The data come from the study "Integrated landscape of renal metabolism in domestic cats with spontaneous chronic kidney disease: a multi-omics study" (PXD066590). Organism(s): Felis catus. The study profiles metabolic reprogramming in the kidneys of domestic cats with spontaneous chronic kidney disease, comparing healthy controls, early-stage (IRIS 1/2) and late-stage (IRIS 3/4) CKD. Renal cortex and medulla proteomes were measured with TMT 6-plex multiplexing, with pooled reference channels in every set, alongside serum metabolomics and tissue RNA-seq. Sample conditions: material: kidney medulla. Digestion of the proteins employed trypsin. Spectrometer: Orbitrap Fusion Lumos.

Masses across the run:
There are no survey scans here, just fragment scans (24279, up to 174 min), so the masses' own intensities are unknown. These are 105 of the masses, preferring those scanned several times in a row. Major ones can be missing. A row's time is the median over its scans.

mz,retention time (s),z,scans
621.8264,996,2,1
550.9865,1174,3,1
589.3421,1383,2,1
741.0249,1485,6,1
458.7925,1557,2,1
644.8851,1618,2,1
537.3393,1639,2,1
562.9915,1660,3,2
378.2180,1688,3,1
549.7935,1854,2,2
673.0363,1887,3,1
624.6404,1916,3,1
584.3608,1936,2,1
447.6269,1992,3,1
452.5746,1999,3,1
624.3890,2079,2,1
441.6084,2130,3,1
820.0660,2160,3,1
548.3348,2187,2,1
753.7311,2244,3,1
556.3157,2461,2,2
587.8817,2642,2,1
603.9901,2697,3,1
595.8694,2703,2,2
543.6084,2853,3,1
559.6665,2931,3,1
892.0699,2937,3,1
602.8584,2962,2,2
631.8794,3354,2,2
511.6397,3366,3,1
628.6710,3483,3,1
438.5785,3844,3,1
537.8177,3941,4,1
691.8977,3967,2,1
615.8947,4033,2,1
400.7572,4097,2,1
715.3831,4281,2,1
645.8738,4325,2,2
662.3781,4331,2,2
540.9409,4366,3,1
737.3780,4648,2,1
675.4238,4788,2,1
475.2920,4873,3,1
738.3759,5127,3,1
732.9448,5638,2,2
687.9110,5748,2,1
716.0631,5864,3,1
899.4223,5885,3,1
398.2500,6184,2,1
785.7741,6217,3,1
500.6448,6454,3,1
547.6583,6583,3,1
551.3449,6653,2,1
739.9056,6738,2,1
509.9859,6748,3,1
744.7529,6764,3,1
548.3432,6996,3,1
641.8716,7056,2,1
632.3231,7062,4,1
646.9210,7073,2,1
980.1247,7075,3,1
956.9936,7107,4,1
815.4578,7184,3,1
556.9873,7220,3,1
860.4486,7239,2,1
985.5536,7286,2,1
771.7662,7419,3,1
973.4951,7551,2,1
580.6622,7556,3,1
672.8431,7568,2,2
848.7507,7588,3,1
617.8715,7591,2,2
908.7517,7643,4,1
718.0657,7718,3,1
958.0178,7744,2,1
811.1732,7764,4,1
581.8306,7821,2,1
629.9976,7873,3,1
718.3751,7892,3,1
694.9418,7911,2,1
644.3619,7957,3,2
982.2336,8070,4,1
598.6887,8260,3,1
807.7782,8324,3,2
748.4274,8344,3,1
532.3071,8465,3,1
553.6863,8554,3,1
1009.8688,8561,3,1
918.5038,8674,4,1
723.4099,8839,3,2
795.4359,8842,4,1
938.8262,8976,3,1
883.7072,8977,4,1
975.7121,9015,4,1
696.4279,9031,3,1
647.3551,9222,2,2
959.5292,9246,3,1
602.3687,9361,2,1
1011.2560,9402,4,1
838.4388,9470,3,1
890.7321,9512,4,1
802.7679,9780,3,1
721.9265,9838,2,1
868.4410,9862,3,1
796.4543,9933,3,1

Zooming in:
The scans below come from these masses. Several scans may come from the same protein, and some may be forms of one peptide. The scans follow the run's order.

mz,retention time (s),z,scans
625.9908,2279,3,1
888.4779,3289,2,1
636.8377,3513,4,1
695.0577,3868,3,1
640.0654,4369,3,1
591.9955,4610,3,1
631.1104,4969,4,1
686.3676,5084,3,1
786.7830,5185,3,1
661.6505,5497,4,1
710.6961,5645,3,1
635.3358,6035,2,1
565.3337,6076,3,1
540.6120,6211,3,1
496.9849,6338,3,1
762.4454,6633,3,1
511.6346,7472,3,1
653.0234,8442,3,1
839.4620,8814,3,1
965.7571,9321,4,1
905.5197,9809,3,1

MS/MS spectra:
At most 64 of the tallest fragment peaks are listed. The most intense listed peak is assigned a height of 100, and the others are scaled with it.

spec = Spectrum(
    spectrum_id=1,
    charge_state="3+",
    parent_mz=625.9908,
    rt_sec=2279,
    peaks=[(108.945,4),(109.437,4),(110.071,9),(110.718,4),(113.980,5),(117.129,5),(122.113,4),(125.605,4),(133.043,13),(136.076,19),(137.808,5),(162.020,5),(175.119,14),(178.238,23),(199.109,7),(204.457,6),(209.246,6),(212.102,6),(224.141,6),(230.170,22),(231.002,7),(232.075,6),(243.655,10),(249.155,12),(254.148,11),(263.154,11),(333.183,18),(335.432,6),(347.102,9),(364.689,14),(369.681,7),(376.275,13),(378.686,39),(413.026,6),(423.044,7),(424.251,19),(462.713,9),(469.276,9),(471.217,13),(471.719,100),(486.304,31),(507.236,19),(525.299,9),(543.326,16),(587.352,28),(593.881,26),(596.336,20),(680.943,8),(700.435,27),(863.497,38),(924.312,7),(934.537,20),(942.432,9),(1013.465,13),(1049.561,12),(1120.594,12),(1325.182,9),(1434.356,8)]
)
Top hit: [TMT6plex]-GHTAC[Carbamidomethyl]ADAYLTPTIR - 0.99
Ions assigned: 110.071 imm. H, 133.043 imm. C(cam), 136.076 imm. Y, 175.119 y1, 199.109 internal TP, 230.170 cleaved tag, 232.075 internal AC[Carbamidomethyl], 243.655 y4(2+), 254.148 b3-H2O(2+), 263.154 b3(2+), 347.102 internal C[Carbamidomethyl]AD, 369.681 b5-H2O(2+), 378.686 b5(2+), 424.251 b2, 462.713 b7-H2O(2+), 469.276 y4-NH3, 471.719 b7(2+), 486.304 y4, 507.236 b8(2+), 525.299 b3, 587.352 y5, 596.336 b4, 700.435 y6, 863.497 y7, 934.537 y8, 942.432 b7, 1013.465 b8, 1049.561 y9, 1120.594 y10

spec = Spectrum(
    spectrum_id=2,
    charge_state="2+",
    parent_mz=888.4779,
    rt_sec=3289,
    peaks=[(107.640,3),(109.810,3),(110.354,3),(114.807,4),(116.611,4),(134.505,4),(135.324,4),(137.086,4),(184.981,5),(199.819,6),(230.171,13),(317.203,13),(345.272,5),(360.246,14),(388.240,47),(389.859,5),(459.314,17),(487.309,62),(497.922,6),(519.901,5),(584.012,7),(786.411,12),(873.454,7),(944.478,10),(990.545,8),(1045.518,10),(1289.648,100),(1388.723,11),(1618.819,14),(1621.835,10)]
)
Top hit: [TMT6plex]-SAVPFTASPATSSAPR - 0.90
Ions assigned: 230.171 cleaved tag, 317.203 b1, 360.246 a2, 388.240 b2, 459.314 a3, 487.309 b3, 786.411 y8, 944.478 y10, 990.545 b8, 1045.518 y11, 1289.648 y13, 1388.723 y14

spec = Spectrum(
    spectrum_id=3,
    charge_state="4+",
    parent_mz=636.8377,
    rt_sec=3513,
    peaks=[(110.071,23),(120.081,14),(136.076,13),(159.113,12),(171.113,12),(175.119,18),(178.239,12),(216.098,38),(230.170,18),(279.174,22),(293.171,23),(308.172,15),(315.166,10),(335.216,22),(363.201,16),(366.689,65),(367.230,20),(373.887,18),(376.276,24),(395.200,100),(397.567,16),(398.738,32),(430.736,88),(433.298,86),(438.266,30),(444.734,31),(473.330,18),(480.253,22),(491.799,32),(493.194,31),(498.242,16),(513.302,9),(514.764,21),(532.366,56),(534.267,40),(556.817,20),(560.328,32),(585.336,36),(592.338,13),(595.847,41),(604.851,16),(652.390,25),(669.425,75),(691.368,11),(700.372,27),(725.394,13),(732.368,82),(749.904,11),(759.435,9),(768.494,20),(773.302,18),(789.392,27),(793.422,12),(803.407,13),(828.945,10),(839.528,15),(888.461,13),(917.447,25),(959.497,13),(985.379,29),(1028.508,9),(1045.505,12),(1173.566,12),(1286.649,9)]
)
Top hit: [TMT6plex]-HAFM[Oxidation]GVASVESASGEAVHVGK[TMT6plex] - 0.99
Ions assigned: 110.071 imm. H, 120.081 imm. F, 171.113 internal VA, 216.098 internal ASG, 230.170 cleaved tag, 293.171 b3(2+), 308.172 internal AVH, 315.166 internal GVAS, 335.216 y4(2+), 366.689 b4(2+), 367.230 b1, 376.276 y1, 395.200 b5(2+), 433.298 y2, 438.266 b2, 444.734 b6(2+), 480.253 b7(2+), 513.302 y8(2+), 514.764 b8-H2O(2+), 532.366 y3, 556.817 y9(2+), 585.336 b3, 592.338 y10(2+), 669.425 y4, 691.368 y12-H2O(2+), 700.372 y12(2+), 725.394 b5-CH4SO, 732.368 b4, 749.904 y13(2+), 768.494 y5, 789.392 b5, 793.422 y14(2+), 828.945 y15(2+), 839.528 y6, 888.461 b6, 959.497 b7

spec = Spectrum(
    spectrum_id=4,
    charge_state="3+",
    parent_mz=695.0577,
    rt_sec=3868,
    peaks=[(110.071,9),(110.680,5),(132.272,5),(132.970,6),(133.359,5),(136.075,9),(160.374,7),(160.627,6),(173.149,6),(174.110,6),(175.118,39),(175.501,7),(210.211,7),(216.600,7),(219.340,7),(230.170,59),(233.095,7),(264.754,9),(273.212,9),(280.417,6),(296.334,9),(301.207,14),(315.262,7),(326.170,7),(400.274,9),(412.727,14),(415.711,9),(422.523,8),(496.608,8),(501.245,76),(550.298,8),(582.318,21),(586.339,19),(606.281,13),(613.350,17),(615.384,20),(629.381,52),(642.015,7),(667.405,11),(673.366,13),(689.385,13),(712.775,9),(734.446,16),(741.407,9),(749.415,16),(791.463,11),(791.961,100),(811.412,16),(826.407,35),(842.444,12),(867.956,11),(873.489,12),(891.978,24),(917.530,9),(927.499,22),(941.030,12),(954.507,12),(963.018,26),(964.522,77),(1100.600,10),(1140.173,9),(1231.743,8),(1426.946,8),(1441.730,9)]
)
Top hit: no reliable match

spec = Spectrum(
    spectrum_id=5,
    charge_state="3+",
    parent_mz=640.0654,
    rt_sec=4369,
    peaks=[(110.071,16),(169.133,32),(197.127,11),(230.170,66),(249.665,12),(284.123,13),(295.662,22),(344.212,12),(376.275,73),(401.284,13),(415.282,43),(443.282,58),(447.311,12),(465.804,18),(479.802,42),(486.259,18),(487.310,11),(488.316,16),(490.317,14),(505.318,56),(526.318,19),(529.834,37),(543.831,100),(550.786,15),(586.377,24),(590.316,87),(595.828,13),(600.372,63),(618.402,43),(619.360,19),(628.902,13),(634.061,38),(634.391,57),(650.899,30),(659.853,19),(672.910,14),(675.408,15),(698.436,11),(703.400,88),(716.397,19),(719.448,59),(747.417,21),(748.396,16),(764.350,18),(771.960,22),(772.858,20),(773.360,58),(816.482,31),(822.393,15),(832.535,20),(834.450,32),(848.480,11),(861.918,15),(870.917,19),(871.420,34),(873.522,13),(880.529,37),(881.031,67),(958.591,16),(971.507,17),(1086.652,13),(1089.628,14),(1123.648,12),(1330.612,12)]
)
Top hit: [TMT6plex]-K[TMT6plex]IEEQLTLEK[TMT6plex] - 0.99
Ions assigned: 230.170 cleaved tag, 376.275 y1, 415.282 b3(2+), 479.802 b4(2+), 487.310 y2-H2O, 505.318 y2, 543.831 b5(2+), 600.372 b6(2+), 618.402 y3, 634.061 p-H2O(3+), 634.391 p-NH3(3+), 650.899 b7(2+), 698.436 b8-H2O(2+), 719.448 y4, 771.960 b9(2+), 832.535 y5, 958.591 b4, 1086.652 b5, 1089.628 y7

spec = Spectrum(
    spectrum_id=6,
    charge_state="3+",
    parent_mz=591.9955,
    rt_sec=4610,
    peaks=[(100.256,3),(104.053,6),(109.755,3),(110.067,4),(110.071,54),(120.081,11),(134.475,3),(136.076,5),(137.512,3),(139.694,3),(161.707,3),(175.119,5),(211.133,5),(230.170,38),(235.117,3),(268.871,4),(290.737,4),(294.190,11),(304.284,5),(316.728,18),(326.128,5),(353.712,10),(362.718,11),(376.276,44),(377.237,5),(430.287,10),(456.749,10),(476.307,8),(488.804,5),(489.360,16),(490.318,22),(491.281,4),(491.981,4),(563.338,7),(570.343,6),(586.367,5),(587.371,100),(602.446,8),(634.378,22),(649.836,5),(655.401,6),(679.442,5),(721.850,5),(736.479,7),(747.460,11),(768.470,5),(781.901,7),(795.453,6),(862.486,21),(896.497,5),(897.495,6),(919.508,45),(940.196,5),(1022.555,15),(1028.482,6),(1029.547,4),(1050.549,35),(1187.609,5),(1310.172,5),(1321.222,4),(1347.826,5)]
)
Top hit: [TMT6plex]-FVSAIDGMHPNK[TMT6plex] - 0.99
Ions assigned: 104.053 imm. M, 110.071 imm. H, 120.081 imm. F, 230.170 cleaved tag, 235.117 internal HP, 294.190 y3(2+), 326.128 internal GMH, 362.718 y4(2+), 376.276 y1, 377.237 b1, 456.749 y6(2+), 476.307 b2, 490.318 y2, 563.338 b3, 570.343 y3-NH3, 587.371 y3, 634.378 b4, 649.836 y10(2+), 747.460 b5, 862.486 b6, 919.508 b7, 1022.555 a8, 1050.549 b8, 1187.609 b9

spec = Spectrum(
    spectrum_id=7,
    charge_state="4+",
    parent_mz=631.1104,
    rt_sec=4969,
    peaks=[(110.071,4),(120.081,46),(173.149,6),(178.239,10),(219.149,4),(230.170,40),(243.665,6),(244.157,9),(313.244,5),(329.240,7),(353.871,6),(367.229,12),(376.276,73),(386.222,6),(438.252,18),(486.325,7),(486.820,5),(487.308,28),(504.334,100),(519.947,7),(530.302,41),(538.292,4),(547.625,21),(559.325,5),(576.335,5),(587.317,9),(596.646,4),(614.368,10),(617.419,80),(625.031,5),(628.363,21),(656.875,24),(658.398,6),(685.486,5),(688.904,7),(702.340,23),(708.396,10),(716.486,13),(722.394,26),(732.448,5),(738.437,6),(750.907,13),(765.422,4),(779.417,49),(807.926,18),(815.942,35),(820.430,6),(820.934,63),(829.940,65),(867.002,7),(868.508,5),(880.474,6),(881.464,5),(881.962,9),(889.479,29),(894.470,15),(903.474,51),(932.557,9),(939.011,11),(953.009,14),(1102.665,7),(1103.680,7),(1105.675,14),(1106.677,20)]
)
Top hit: [TMT6plex]-HYGDK[TMT6plex]PVGMGGTFVIQK[TMT6plex] - 0.98
Ions assigned: 110.071 imm. H, 120.081 imm. F, 230.170 cleaved tag, 244.157 y2-NH3(2+), 353.871 b5(3+), 367.229 b1, 376.276 y1, 386.222 b6(3+), 438.252 b8(3+), 486.325 y2-H2O, 487.308 y2-NH3, 504.334 y2, 519.947 b11(3+), 559.325 a3, 587.317 b3, 617.419 y3, 628.363 b7(2+), 656.875 b8(2+), 702.340 b4, 716.486 y4, 722.394 b9(2+), 750.907 b10(2+), 779.417 b11(2+), 820.934 b12-H2O(2+), 829.940 b12(2+), 894.470 b13-H2O(2+), 903.474 b13(2+), 953.009 b14(2+)

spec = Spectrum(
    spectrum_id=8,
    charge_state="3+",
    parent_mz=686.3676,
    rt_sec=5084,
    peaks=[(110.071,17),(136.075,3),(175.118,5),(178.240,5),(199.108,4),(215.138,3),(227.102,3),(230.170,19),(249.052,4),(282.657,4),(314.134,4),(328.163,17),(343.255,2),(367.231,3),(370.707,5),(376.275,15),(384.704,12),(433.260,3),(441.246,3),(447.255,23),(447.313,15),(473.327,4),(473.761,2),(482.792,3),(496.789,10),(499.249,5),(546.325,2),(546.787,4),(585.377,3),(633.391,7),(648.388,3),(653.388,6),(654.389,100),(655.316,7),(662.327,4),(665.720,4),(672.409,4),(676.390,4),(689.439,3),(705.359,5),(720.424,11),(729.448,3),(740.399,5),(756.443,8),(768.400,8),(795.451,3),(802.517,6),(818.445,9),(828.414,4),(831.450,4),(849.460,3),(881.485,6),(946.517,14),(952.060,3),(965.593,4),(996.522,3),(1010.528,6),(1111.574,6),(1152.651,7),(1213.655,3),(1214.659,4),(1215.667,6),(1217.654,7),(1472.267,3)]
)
Top hit: [TMT6plex]-HC[Carbamidomethyl]QLLETPESWAK[TMT6plex] - 0.99
Ions assigned: 110.071 imm. H, 230.170 cleaved tag, 314.134 internal PES, 328.163 b3(2+), 367.231 b1, 376.275 y1, 384.704 b4(2+), 441.246 b5(2+), 447.313 y2, 473.761 y6(2+), 633.391 y3, 655.316 b3, 720.424 y4, 768.400 b4, 831.450 y5-H2O, 849.460 y5, 881.485 b5, 946.517 y6, 1010.528 b6, 1111.574 b7

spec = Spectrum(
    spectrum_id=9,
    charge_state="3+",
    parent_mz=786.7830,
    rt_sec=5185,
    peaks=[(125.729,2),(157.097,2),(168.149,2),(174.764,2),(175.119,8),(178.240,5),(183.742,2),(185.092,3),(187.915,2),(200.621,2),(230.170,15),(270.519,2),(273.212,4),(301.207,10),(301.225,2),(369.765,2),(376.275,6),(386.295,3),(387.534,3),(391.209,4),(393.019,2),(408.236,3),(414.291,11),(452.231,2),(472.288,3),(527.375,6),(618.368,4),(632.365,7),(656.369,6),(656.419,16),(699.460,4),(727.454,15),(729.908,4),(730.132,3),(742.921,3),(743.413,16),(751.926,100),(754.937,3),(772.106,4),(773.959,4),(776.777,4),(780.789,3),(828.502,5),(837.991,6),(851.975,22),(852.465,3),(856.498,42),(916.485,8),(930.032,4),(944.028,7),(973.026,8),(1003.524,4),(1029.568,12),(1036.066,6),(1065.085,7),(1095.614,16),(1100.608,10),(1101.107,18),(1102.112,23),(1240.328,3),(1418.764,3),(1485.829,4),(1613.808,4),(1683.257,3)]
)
Top hit: [TMT6plex]-AILEAEPGPRPTLQPSPSIR - 0.99
Ions assigned: 157.097 internal PS-CO, 175.119 y1, 185.092 internal PS, 230.170 cleaved tag, 273.212 a1, 301.207 b1, 386.295 a2, 408.236 internal PGPR, 414.291 b2, 472.288 y4, 527.375 b3, 632.365 b10(2+), 656.369 y6, 656.419 b4, 699.460 a5, 727.454 b5, 742.921 y14-H2O(2+), 743.413 y14-NH3(2+), 751.926 y14(2+), 828.502 a6, 856.498 b6, 916.485 y17(2+), 944.028 b16(2+), 973.026 y18(2+), 1029.568 y19(2+), 1036.066 b18(2+), 1095.614 y10

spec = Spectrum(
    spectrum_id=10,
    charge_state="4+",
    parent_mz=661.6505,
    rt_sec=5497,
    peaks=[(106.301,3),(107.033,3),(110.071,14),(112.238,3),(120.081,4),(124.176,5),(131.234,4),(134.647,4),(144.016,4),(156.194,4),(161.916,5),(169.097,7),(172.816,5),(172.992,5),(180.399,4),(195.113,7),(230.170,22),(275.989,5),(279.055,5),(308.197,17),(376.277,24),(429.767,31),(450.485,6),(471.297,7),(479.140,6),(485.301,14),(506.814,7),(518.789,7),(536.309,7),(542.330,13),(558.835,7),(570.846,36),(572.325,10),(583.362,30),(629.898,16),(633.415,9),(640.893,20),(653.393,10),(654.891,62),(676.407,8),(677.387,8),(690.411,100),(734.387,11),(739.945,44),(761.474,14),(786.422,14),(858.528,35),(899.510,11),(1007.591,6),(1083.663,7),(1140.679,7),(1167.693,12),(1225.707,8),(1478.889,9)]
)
Top hit: [TMT6plex]-EK[TMT6plex]PQAAGPAAVPPLPAGSGLK[TMT6plex] - 0.99
Ions assigned: 169.097 internal PA, 195.113 internal PP, 230.170 cleaved tag, 308.197 internal PPL, 376.277 y1, 429.767 y7(2+), 471.297 b4(2+), 506.814 b5(2+), 542.330 b6(2+), 570.846 b7(2+), 583.362 y10(2+), 633.415 y4, 654.891 b9(2+), 690.411 b10(2+), 739.945 b11(2+), 761.474 y6, 858.528 y7, 1083.663 b6, 1140.679 b7, 1478.889 b11

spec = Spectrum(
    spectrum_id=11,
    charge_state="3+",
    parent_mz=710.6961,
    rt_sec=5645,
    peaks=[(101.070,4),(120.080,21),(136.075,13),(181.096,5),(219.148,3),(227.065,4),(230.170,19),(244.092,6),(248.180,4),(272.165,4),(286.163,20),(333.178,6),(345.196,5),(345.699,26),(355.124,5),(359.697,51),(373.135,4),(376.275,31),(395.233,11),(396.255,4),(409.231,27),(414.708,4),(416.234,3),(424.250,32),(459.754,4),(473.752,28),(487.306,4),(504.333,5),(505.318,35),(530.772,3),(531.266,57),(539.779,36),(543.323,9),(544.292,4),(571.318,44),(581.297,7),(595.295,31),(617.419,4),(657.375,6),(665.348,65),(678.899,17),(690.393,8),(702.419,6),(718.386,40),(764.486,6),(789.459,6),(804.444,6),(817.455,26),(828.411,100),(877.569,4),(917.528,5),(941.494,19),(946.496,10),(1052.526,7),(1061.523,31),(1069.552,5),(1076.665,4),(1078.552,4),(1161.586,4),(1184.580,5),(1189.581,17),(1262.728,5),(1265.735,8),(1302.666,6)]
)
Top hit: [TMT6plex]-GHFFVEDQIYC[Carbamidomethyl]EK[TMT6plex] - 0.99
Ions assigned: 101.070 imm. Q, 120.080 imm. F, 136.075 imm. Y, 230.170 cleaved tag, 244.092 internal DQ, 286.163 b3(2+), 333.178 y3(2+), 355.124 internal EDQ-H2O, 359.697 b4(2+), 373.135 internal EDQ, 376.275 y1, 396.255 a2, 409.231 b5(2+), 414.708 y4(2+), 424.250 b2, 473.752 b6(2+), 487.306 y2-H2O, 505.318 y2, 531.266 b7(2+), 543.323 a3, 571.318 b3, 595.295 b8(2+), 665.348 y3, 690.393 a4, 718.386 b4, 789.459 a5, 817.455 b5, 828.411 y4, 941.494 y5, 946.496 b6, 1052.526 y6-NH3, 1061.523 b7, 1069.552 y6, 1161.586 a8, 1184.580 y7, 1189.581 b8, 1302.666 b9
Likely also present: [TMT6plex]-DAQLFIQK[TMT6plex], charge 2, m/z 710.93; its peaks: 416.234 b2, 504.333 y2, 544.292 b3, 617.419 y3, 657.375 b4, 764.486 y4, 804.444 b5, 877.569 y5, 917.528 b6, 1076.665 y7

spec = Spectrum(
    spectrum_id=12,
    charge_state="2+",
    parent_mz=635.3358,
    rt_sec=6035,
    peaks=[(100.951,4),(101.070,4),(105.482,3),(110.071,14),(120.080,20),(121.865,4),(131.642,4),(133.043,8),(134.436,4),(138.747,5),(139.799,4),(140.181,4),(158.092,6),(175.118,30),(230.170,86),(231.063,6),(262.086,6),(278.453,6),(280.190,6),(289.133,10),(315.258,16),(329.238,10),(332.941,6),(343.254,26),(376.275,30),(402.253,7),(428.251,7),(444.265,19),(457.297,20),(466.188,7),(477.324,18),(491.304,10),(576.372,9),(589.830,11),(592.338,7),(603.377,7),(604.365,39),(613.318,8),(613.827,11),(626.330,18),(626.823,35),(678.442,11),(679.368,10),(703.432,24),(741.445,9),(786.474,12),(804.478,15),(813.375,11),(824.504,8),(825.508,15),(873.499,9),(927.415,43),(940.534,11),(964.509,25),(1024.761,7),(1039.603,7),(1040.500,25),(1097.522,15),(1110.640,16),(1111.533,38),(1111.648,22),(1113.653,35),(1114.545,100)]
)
Top hit: [TMT6plex]-LNFVTC[Carbamidomethyl]MR - 0.99
Ions assigned: 120.080 imm. F, 133.043 imm. C(cam), 158.092 y1-NH3, 175.118 y1, 230.170 cleaved tag, 289.133 y2-NH3, 315.258 a1, 343.254 b1, 457.297 b2, 466.188 y3, 576.372 a3, 604.365 b3, 626.330 p-H2O(2+), 626.823 p-NH3(2+), 703.432 b4, 786.474 b5-H2O, 804.478 b5, 813.375 y6, 927.415 y7, 964.509 b6

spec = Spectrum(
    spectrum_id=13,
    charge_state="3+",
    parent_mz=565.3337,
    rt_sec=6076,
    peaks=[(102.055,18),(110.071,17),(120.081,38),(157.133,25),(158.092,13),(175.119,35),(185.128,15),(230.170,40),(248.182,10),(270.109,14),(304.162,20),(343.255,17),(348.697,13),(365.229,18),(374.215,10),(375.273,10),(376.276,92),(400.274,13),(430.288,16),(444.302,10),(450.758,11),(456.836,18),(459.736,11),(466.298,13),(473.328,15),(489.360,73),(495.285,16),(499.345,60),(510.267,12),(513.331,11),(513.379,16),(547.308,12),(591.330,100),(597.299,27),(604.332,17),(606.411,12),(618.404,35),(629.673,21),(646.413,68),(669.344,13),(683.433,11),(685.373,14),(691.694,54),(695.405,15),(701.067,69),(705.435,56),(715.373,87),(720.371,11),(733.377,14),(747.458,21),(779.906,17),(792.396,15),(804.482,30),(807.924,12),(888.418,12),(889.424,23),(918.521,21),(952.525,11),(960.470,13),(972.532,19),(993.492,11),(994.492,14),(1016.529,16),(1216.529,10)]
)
Top hit: [TMT6plex]-VAVFTGNASEIK[TMT6plex] - 0.99
Ions assigned: 102.055 imm. E, 120.081 imm. F, 230.170 cleaved tag, 376.276 y1, 400.274 b2, 489.360 y2, 499.345 b3, 618.404 y3, 646.413 b4, 705.435 y4, 747.458 b5, 804.482 b6, 918.521 b7, 972.532 b8-NH3

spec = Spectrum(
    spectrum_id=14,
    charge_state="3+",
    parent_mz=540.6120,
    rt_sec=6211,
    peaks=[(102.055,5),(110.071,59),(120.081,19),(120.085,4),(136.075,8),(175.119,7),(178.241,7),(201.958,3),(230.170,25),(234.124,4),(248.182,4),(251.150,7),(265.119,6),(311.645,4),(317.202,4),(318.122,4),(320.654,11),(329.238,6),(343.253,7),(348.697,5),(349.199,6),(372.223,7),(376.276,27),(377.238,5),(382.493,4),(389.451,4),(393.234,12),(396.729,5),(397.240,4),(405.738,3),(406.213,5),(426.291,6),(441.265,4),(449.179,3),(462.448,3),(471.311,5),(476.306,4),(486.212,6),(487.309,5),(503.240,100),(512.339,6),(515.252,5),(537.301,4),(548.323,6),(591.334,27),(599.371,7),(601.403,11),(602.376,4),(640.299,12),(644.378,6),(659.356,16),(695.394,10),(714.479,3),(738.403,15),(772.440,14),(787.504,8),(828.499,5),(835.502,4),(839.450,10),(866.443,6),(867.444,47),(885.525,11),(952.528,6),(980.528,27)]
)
Top hit: [TMT6plex]-VFDFELHPAC[Carbamidomethyl]R - 0.99
Ions assigned: 102.055 imm. E, 110.071 imm. H, 120.081 imm. F, 175.119 y1, 230.170 cleaved tag, 251.150 internal LH, 318.122 y2-NH3, 320.654 y5(2+), 329.238 b1, 476.306 b2, 486.212 y4-NH3, 503.240 y4, 515.252 y8(2+), 591.334 b3, 640.299 y5, 738.403 b4, 839.450 a5, 867.444 b5, 952.528 a6, 980.528 b6

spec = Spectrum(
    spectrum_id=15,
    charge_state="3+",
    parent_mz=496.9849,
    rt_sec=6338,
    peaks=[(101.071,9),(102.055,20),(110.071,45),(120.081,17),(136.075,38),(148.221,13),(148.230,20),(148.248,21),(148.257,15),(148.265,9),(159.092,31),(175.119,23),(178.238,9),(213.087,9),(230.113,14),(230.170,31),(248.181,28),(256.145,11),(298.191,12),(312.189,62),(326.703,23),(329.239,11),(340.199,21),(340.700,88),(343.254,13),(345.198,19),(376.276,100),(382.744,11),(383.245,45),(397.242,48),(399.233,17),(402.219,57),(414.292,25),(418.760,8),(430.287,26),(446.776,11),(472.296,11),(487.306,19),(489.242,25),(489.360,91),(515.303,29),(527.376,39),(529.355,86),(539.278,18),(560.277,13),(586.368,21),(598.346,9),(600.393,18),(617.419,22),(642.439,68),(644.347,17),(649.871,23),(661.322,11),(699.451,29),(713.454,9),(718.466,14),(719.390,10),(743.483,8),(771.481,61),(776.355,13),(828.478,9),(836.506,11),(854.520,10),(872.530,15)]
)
Top hit: [TMT6plex]-VTVLETQLK[TMT6plex] - 0.99
Ions assigned: 101.071 imm. Q, 102.055 imm. E, 230.170 cleaved tag, 329.239 b1, 376.276 y1, 430.287 b2, 489.360 y2, 529.355 b3, 600.393 y3-NH3, 617.419 y3, 642.439 b4, 718.466 y4, 743.483 a5, 771.481 b5, 854.520 b6-H2O, 872.530 b6
Likely also present: [TMT6plex]-DGIEELASHPLDHHLIQLGR, charge 5, m/z 496.67; its peaks: 175.119 y1, 402.219 b2, 515.303 b3, 586.368 y5, 644.347 b4, 699.451 y6, 836.506 y7

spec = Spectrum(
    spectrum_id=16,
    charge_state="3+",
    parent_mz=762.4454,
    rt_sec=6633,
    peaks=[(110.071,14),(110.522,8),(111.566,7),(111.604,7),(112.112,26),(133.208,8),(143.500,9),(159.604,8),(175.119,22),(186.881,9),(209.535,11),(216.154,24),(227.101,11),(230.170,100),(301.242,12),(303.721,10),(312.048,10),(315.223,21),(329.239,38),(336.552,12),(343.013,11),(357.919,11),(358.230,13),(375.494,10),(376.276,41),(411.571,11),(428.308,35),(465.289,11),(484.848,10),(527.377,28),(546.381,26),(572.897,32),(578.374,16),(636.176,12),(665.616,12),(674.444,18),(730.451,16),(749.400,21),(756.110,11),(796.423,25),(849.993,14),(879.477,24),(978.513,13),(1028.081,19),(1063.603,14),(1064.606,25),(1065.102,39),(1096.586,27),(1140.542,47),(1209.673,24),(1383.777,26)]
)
Top hit: [TMT6plex]-VVVFIK[TMT6plex]PSC[Carbamidomethyl]PYC[Carbamidomethyl]K[TMT6plex] at M+1 - 0.99
Ions assigned: 230.170 cleaved tag, 301.242 a1, 329.239 b1, 376.276 y1, 428.308 b2, 527.377 b3, 572.897 b6(2+), 674.444 b4, 749.400 y8(2+), 756.110 p-H2O(3+), 796.423 y4, 879.477 y10(2+), 1140.542 y7

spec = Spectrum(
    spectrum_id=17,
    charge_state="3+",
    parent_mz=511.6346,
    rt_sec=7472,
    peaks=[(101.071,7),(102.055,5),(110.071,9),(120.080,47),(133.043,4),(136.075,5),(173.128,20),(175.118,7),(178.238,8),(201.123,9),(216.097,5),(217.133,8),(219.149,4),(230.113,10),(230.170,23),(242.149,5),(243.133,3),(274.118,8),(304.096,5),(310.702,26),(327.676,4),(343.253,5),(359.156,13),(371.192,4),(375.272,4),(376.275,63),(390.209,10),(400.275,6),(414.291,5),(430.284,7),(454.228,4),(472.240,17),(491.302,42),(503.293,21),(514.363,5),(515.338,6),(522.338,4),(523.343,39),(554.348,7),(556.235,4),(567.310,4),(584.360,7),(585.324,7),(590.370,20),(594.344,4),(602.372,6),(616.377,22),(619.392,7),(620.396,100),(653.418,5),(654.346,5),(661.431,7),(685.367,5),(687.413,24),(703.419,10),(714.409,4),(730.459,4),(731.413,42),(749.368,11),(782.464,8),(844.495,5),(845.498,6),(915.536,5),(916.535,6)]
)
Top hit: TQELLSQLPFK[TMT6plex] - 0.99
Ions assigned: 101.071 imm. Q, 102.055 imm. E, 120.080 imm. F, 173.128 internal LS-CO, 201.123 internal LS, 216.097 internal SQ, 230.113 b2, 230.170 cleaved tag, 242.149 internal QL, 243.133 internal EL, 310.702 y3(2+), 359.156 b3, 371.192 internal QEL, 376.275 y1, 454.228 b4-H2O, 472.240 b4, 523.343 y2, 567.310 b5-H2O, 585.324 b5, 620.396 y3, 654.346 b6-H2O

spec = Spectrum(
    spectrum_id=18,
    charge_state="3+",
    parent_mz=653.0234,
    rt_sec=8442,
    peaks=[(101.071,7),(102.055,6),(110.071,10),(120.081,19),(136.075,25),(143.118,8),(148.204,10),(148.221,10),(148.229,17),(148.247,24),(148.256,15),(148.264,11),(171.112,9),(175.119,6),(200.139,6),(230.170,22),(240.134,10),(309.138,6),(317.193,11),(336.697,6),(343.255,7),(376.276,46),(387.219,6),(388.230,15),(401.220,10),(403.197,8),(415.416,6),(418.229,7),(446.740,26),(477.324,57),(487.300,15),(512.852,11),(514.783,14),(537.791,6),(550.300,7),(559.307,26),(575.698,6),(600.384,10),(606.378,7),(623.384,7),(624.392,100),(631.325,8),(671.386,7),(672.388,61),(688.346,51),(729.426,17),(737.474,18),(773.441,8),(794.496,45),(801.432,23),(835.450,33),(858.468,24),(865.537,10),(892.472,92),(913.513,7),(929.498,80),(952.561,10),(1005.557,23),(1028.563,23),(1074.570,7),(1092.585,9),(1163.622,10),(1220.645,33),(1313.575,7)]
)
Top hit: [TMT6plex]-EQGSGLQVAEELVAAAR - 0.99
Ions assigned: 101.071 imm. Q, 102.055 imm. E, 175.119 y1, 230.170 cleaved tag, 317.193 y3, 388.230 y4, 487.300 y5, 600.384 y6, 631.325 b4, 688.346 b5, 729.426 y7, 773.441 a6, 801.432 b6, 858.468 y8, 929.498 b7, 1028.563 b8

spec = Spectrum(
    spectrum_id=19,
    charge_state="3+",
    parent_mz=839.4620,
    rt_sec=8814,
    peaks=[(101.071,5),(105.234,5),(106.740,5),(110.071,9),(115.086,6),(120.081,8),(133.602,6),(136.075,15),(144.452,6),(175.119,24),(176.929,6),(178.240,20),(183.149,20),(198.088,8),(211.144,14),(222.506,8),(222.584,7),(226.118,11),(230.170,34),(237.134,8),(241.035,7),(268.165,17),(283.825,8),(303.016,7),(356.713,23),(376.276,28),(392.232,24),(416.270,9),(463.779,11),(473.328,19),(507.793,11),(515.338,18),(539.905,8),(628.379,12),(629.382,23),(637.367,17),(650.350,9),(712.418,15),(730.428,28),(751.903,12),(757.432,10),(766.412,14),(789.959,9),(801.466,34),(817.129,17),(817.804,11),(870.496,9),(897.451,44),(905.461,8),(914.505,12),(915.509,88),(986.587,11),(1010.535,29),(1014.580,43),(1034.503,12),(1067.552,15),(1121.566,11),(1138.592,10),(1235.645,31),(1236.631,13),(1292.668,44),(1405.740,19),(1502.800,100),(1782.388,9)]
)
Top hit: [TMT6plex]-VSVNTANVPLGPQLMEVTVYR - 0.99
Ions assigned: 101.071 imm. Q, 136.075 imm. Y, 175.119 y1, 183.149 internal PL-CO, 211.144 internal PL, 226.118 internal PQ, 230.170 cleaved tag, 268.165 internal PLG, 416.270 b2, 515.338 b3, 629.382 b4, 637.367 y5, 712.418 b5-H2O, 730.428 b5, 751.903 y13(2+), 766.412 y6, 801.466 b6, 897.451 y7, 915.509 b7, 986.587 a8, 1010.535 y8, 1014.580 b8, 1121.566 y9-NH3, 1138.592 y9, 1235.645 y10, 1292.668 y11, 1405.740 y12, 1502.800 y13

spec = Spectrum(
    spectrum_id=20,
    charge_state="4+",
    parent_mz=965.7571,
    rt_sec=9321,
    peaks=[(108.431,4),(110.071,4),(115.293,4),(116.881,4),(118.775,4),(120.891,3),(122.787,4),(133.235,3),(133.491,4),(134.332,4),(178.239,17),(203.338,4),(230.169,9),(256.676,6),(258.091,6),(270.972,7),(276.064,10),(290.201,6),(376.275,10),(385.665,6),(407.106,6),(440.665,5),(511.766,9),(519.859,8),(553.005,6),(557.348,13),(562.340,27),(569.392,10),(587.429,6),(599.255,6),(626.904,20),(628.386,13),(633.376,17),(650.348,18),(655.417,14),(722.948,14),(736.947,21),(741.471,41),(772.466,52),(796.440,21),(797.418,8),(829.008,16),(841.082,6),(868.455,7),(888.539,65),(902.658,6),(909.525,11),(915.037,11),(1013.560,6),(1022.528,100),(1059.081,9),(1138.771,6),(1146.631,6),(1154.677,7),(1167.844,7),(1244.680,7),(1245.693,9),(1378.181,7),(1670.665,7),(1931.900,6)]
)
Top hit: [TMT6plex]-K[TMT6plex]PVIAAVN[Deamidated]GYALGGGC[Carbamidomethyl]ELAMMC[Carbamidomethyl]DIIYAGEK[TMT6plex] - 0.90
Ions assigned: 230.169 cleaved tag, 376.275 y1, 407.106 internal MC[Carbamidomethyl]D, 519.859 b6(2+), 562.340 y3, 569.392 b7(2+), 587.429 b1, 626.904 b8(2+), 633.376 y4, 655.417 b9(2+), 736.947 b10(2+), 772.466 b11(2+), 796.440 y5, 829.008 b12(2+), 909.525 y6, 1059.081 b17(2+)

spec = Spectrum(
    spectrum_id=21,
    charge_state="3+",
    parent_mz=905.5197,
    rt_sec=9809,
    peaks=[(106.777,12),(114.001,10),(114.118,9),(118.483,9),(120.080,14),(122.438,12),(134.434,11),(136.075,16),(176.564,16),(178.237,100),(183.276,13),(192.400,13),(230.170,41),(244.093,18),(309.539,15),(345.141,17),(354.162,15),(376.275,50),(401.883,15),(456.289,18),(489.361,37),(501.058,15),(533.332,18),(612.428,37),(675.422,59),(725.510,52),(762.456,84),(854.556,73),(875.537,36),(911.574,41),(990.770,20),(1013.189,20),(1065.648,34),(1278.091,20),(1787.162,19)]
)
Top hit: [TMT6plex]-VLGLLEGPGMSLTQDVLSGELK[TMT6plex] - 0.90
Ions assigned: 230.170 cleaved tag, 244.093 internal QD, 345.141 internal TQD, 376.275 y1, 489.361 y2, 612.428 b4, 675.422 y4, 725.510 b5, 762.456 y5, 854.556 b6, 875.537 y6, 911.574 b7, 1065.648 b9

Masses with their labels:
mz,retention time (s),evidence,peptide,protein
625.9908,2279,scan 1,[TMT6plex]-GHTAC[Carbamidomethyl]ADAYLTPTIR,OPLAH
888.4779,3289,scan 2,[TMT6plex]-SAVPFTASPATSSAPR,PDLIM1
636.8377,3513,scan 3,[TMT6plex]-HAFM[Oxidation]GVASVESASGEAVHVGK[TMT6plex],AHSG
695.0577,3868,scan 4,unknown,-
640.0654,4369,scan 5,[TMT6plex]-K[TMT6plex]IEEQLTLEK[TMT6plex],SERPINB1
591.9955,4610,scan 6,[TMT6plex]-FVSAIDGMHPNK[TMT6plex],SCARB2
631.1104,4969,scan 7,[TMT6plex]-HYGDK[TMT6plex]PVGMGGTFVIQK[TMT6plex],CD1H11orf54
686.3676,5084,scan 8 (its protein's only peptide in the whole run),[TMT6plex]-HC[Carbamidomethyl]QLLETPESWAK[TMT6plex],NUP98 (rests on one peptide)
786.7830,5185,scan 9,[TMT6plex]-AILEAEPGPRPTLQPSPSIR,TBC1D10A
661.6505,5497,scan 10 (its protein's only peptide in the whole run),[TMT6plex]-EK[TMT6plex]PQAAGPAAVPPLPAGSGLK[TMT6plex],CFDP1 (rests on one peptide)
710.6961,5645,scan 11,[TMT6plex]-GHFFVEDQIYC[Carbamidomethyl]EK[TMT6plex],PDLIM1
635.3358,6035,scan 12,[TMT6plex]-LNFVTC[Carbamidomethyl]MR,CD1H11orf54
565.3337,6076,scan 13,[TMT6plex]-VAVFTGNASEIK[TMT6plex],MRPL1
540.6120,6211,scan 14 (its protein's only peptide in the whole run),[TMT6plex]-VFDFELHPAC[Carbamidomethyl]R,PCOLCE (rests on one peptide)
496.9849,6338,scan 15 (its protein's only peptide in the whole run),[TMT6plex]-VTVLETQLK[TMT6plex],KANK2 (rests on one peptide)
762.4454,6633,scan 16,[TMT6plex]-VVVFIK[TMT6plex]PSC[Carbamidomethyl]PYC[Carbamidomethyl]K[TMT6plex] at M+1,GLRX
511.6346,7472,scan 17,TQELLSQLPFK[TMT6plex],GLRX
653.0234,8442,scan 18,[TMT6plex]-EQGSGLQVAEELVAAAR,PPM1F
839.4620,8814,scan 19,[TMT6plex]-VSVNTANVPLGPQLMEVTVYR,GPNMB
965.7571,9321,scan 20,[TMT6plex]-K[TMT6plex]PVIAAVN[Deamidated]GYALGGGC[Carbamidomethyl]ELAMMC[Carbamidomethyl]DIIYAGEK[TMT6plex],"Enoyl-CoA hydratase, mitochondrial (A0ABI7X9J1)"
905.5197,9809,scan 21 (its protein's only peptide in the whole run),[TMT6plex]-VLGLLEGPGMSLTQDVLSGELK[TMT6plex],EARS2 (rests on one peptide)

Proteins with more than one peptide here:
- Scans 2 and 11: 2 peptides of PDZ and LIM domain 1 (PDLIM1, A0ABI7XWP8). These scans cover residues 157-172 and 331-343 of its 363 residues.
- Scans 7 and 12: 2 peptides of Chromosome 11 open reading frame 54 (CD1H11orf54, A0ABI7XIT2). These scans cover residues 165-172 and 178-194 of its 298 residues.
- Scans 16 and 17: 2 peptides of Glutaredoxin-1 (GLRX, A0ABI7WSP4). These scans cover residues 15-27 and 29-39 of its 106 residues.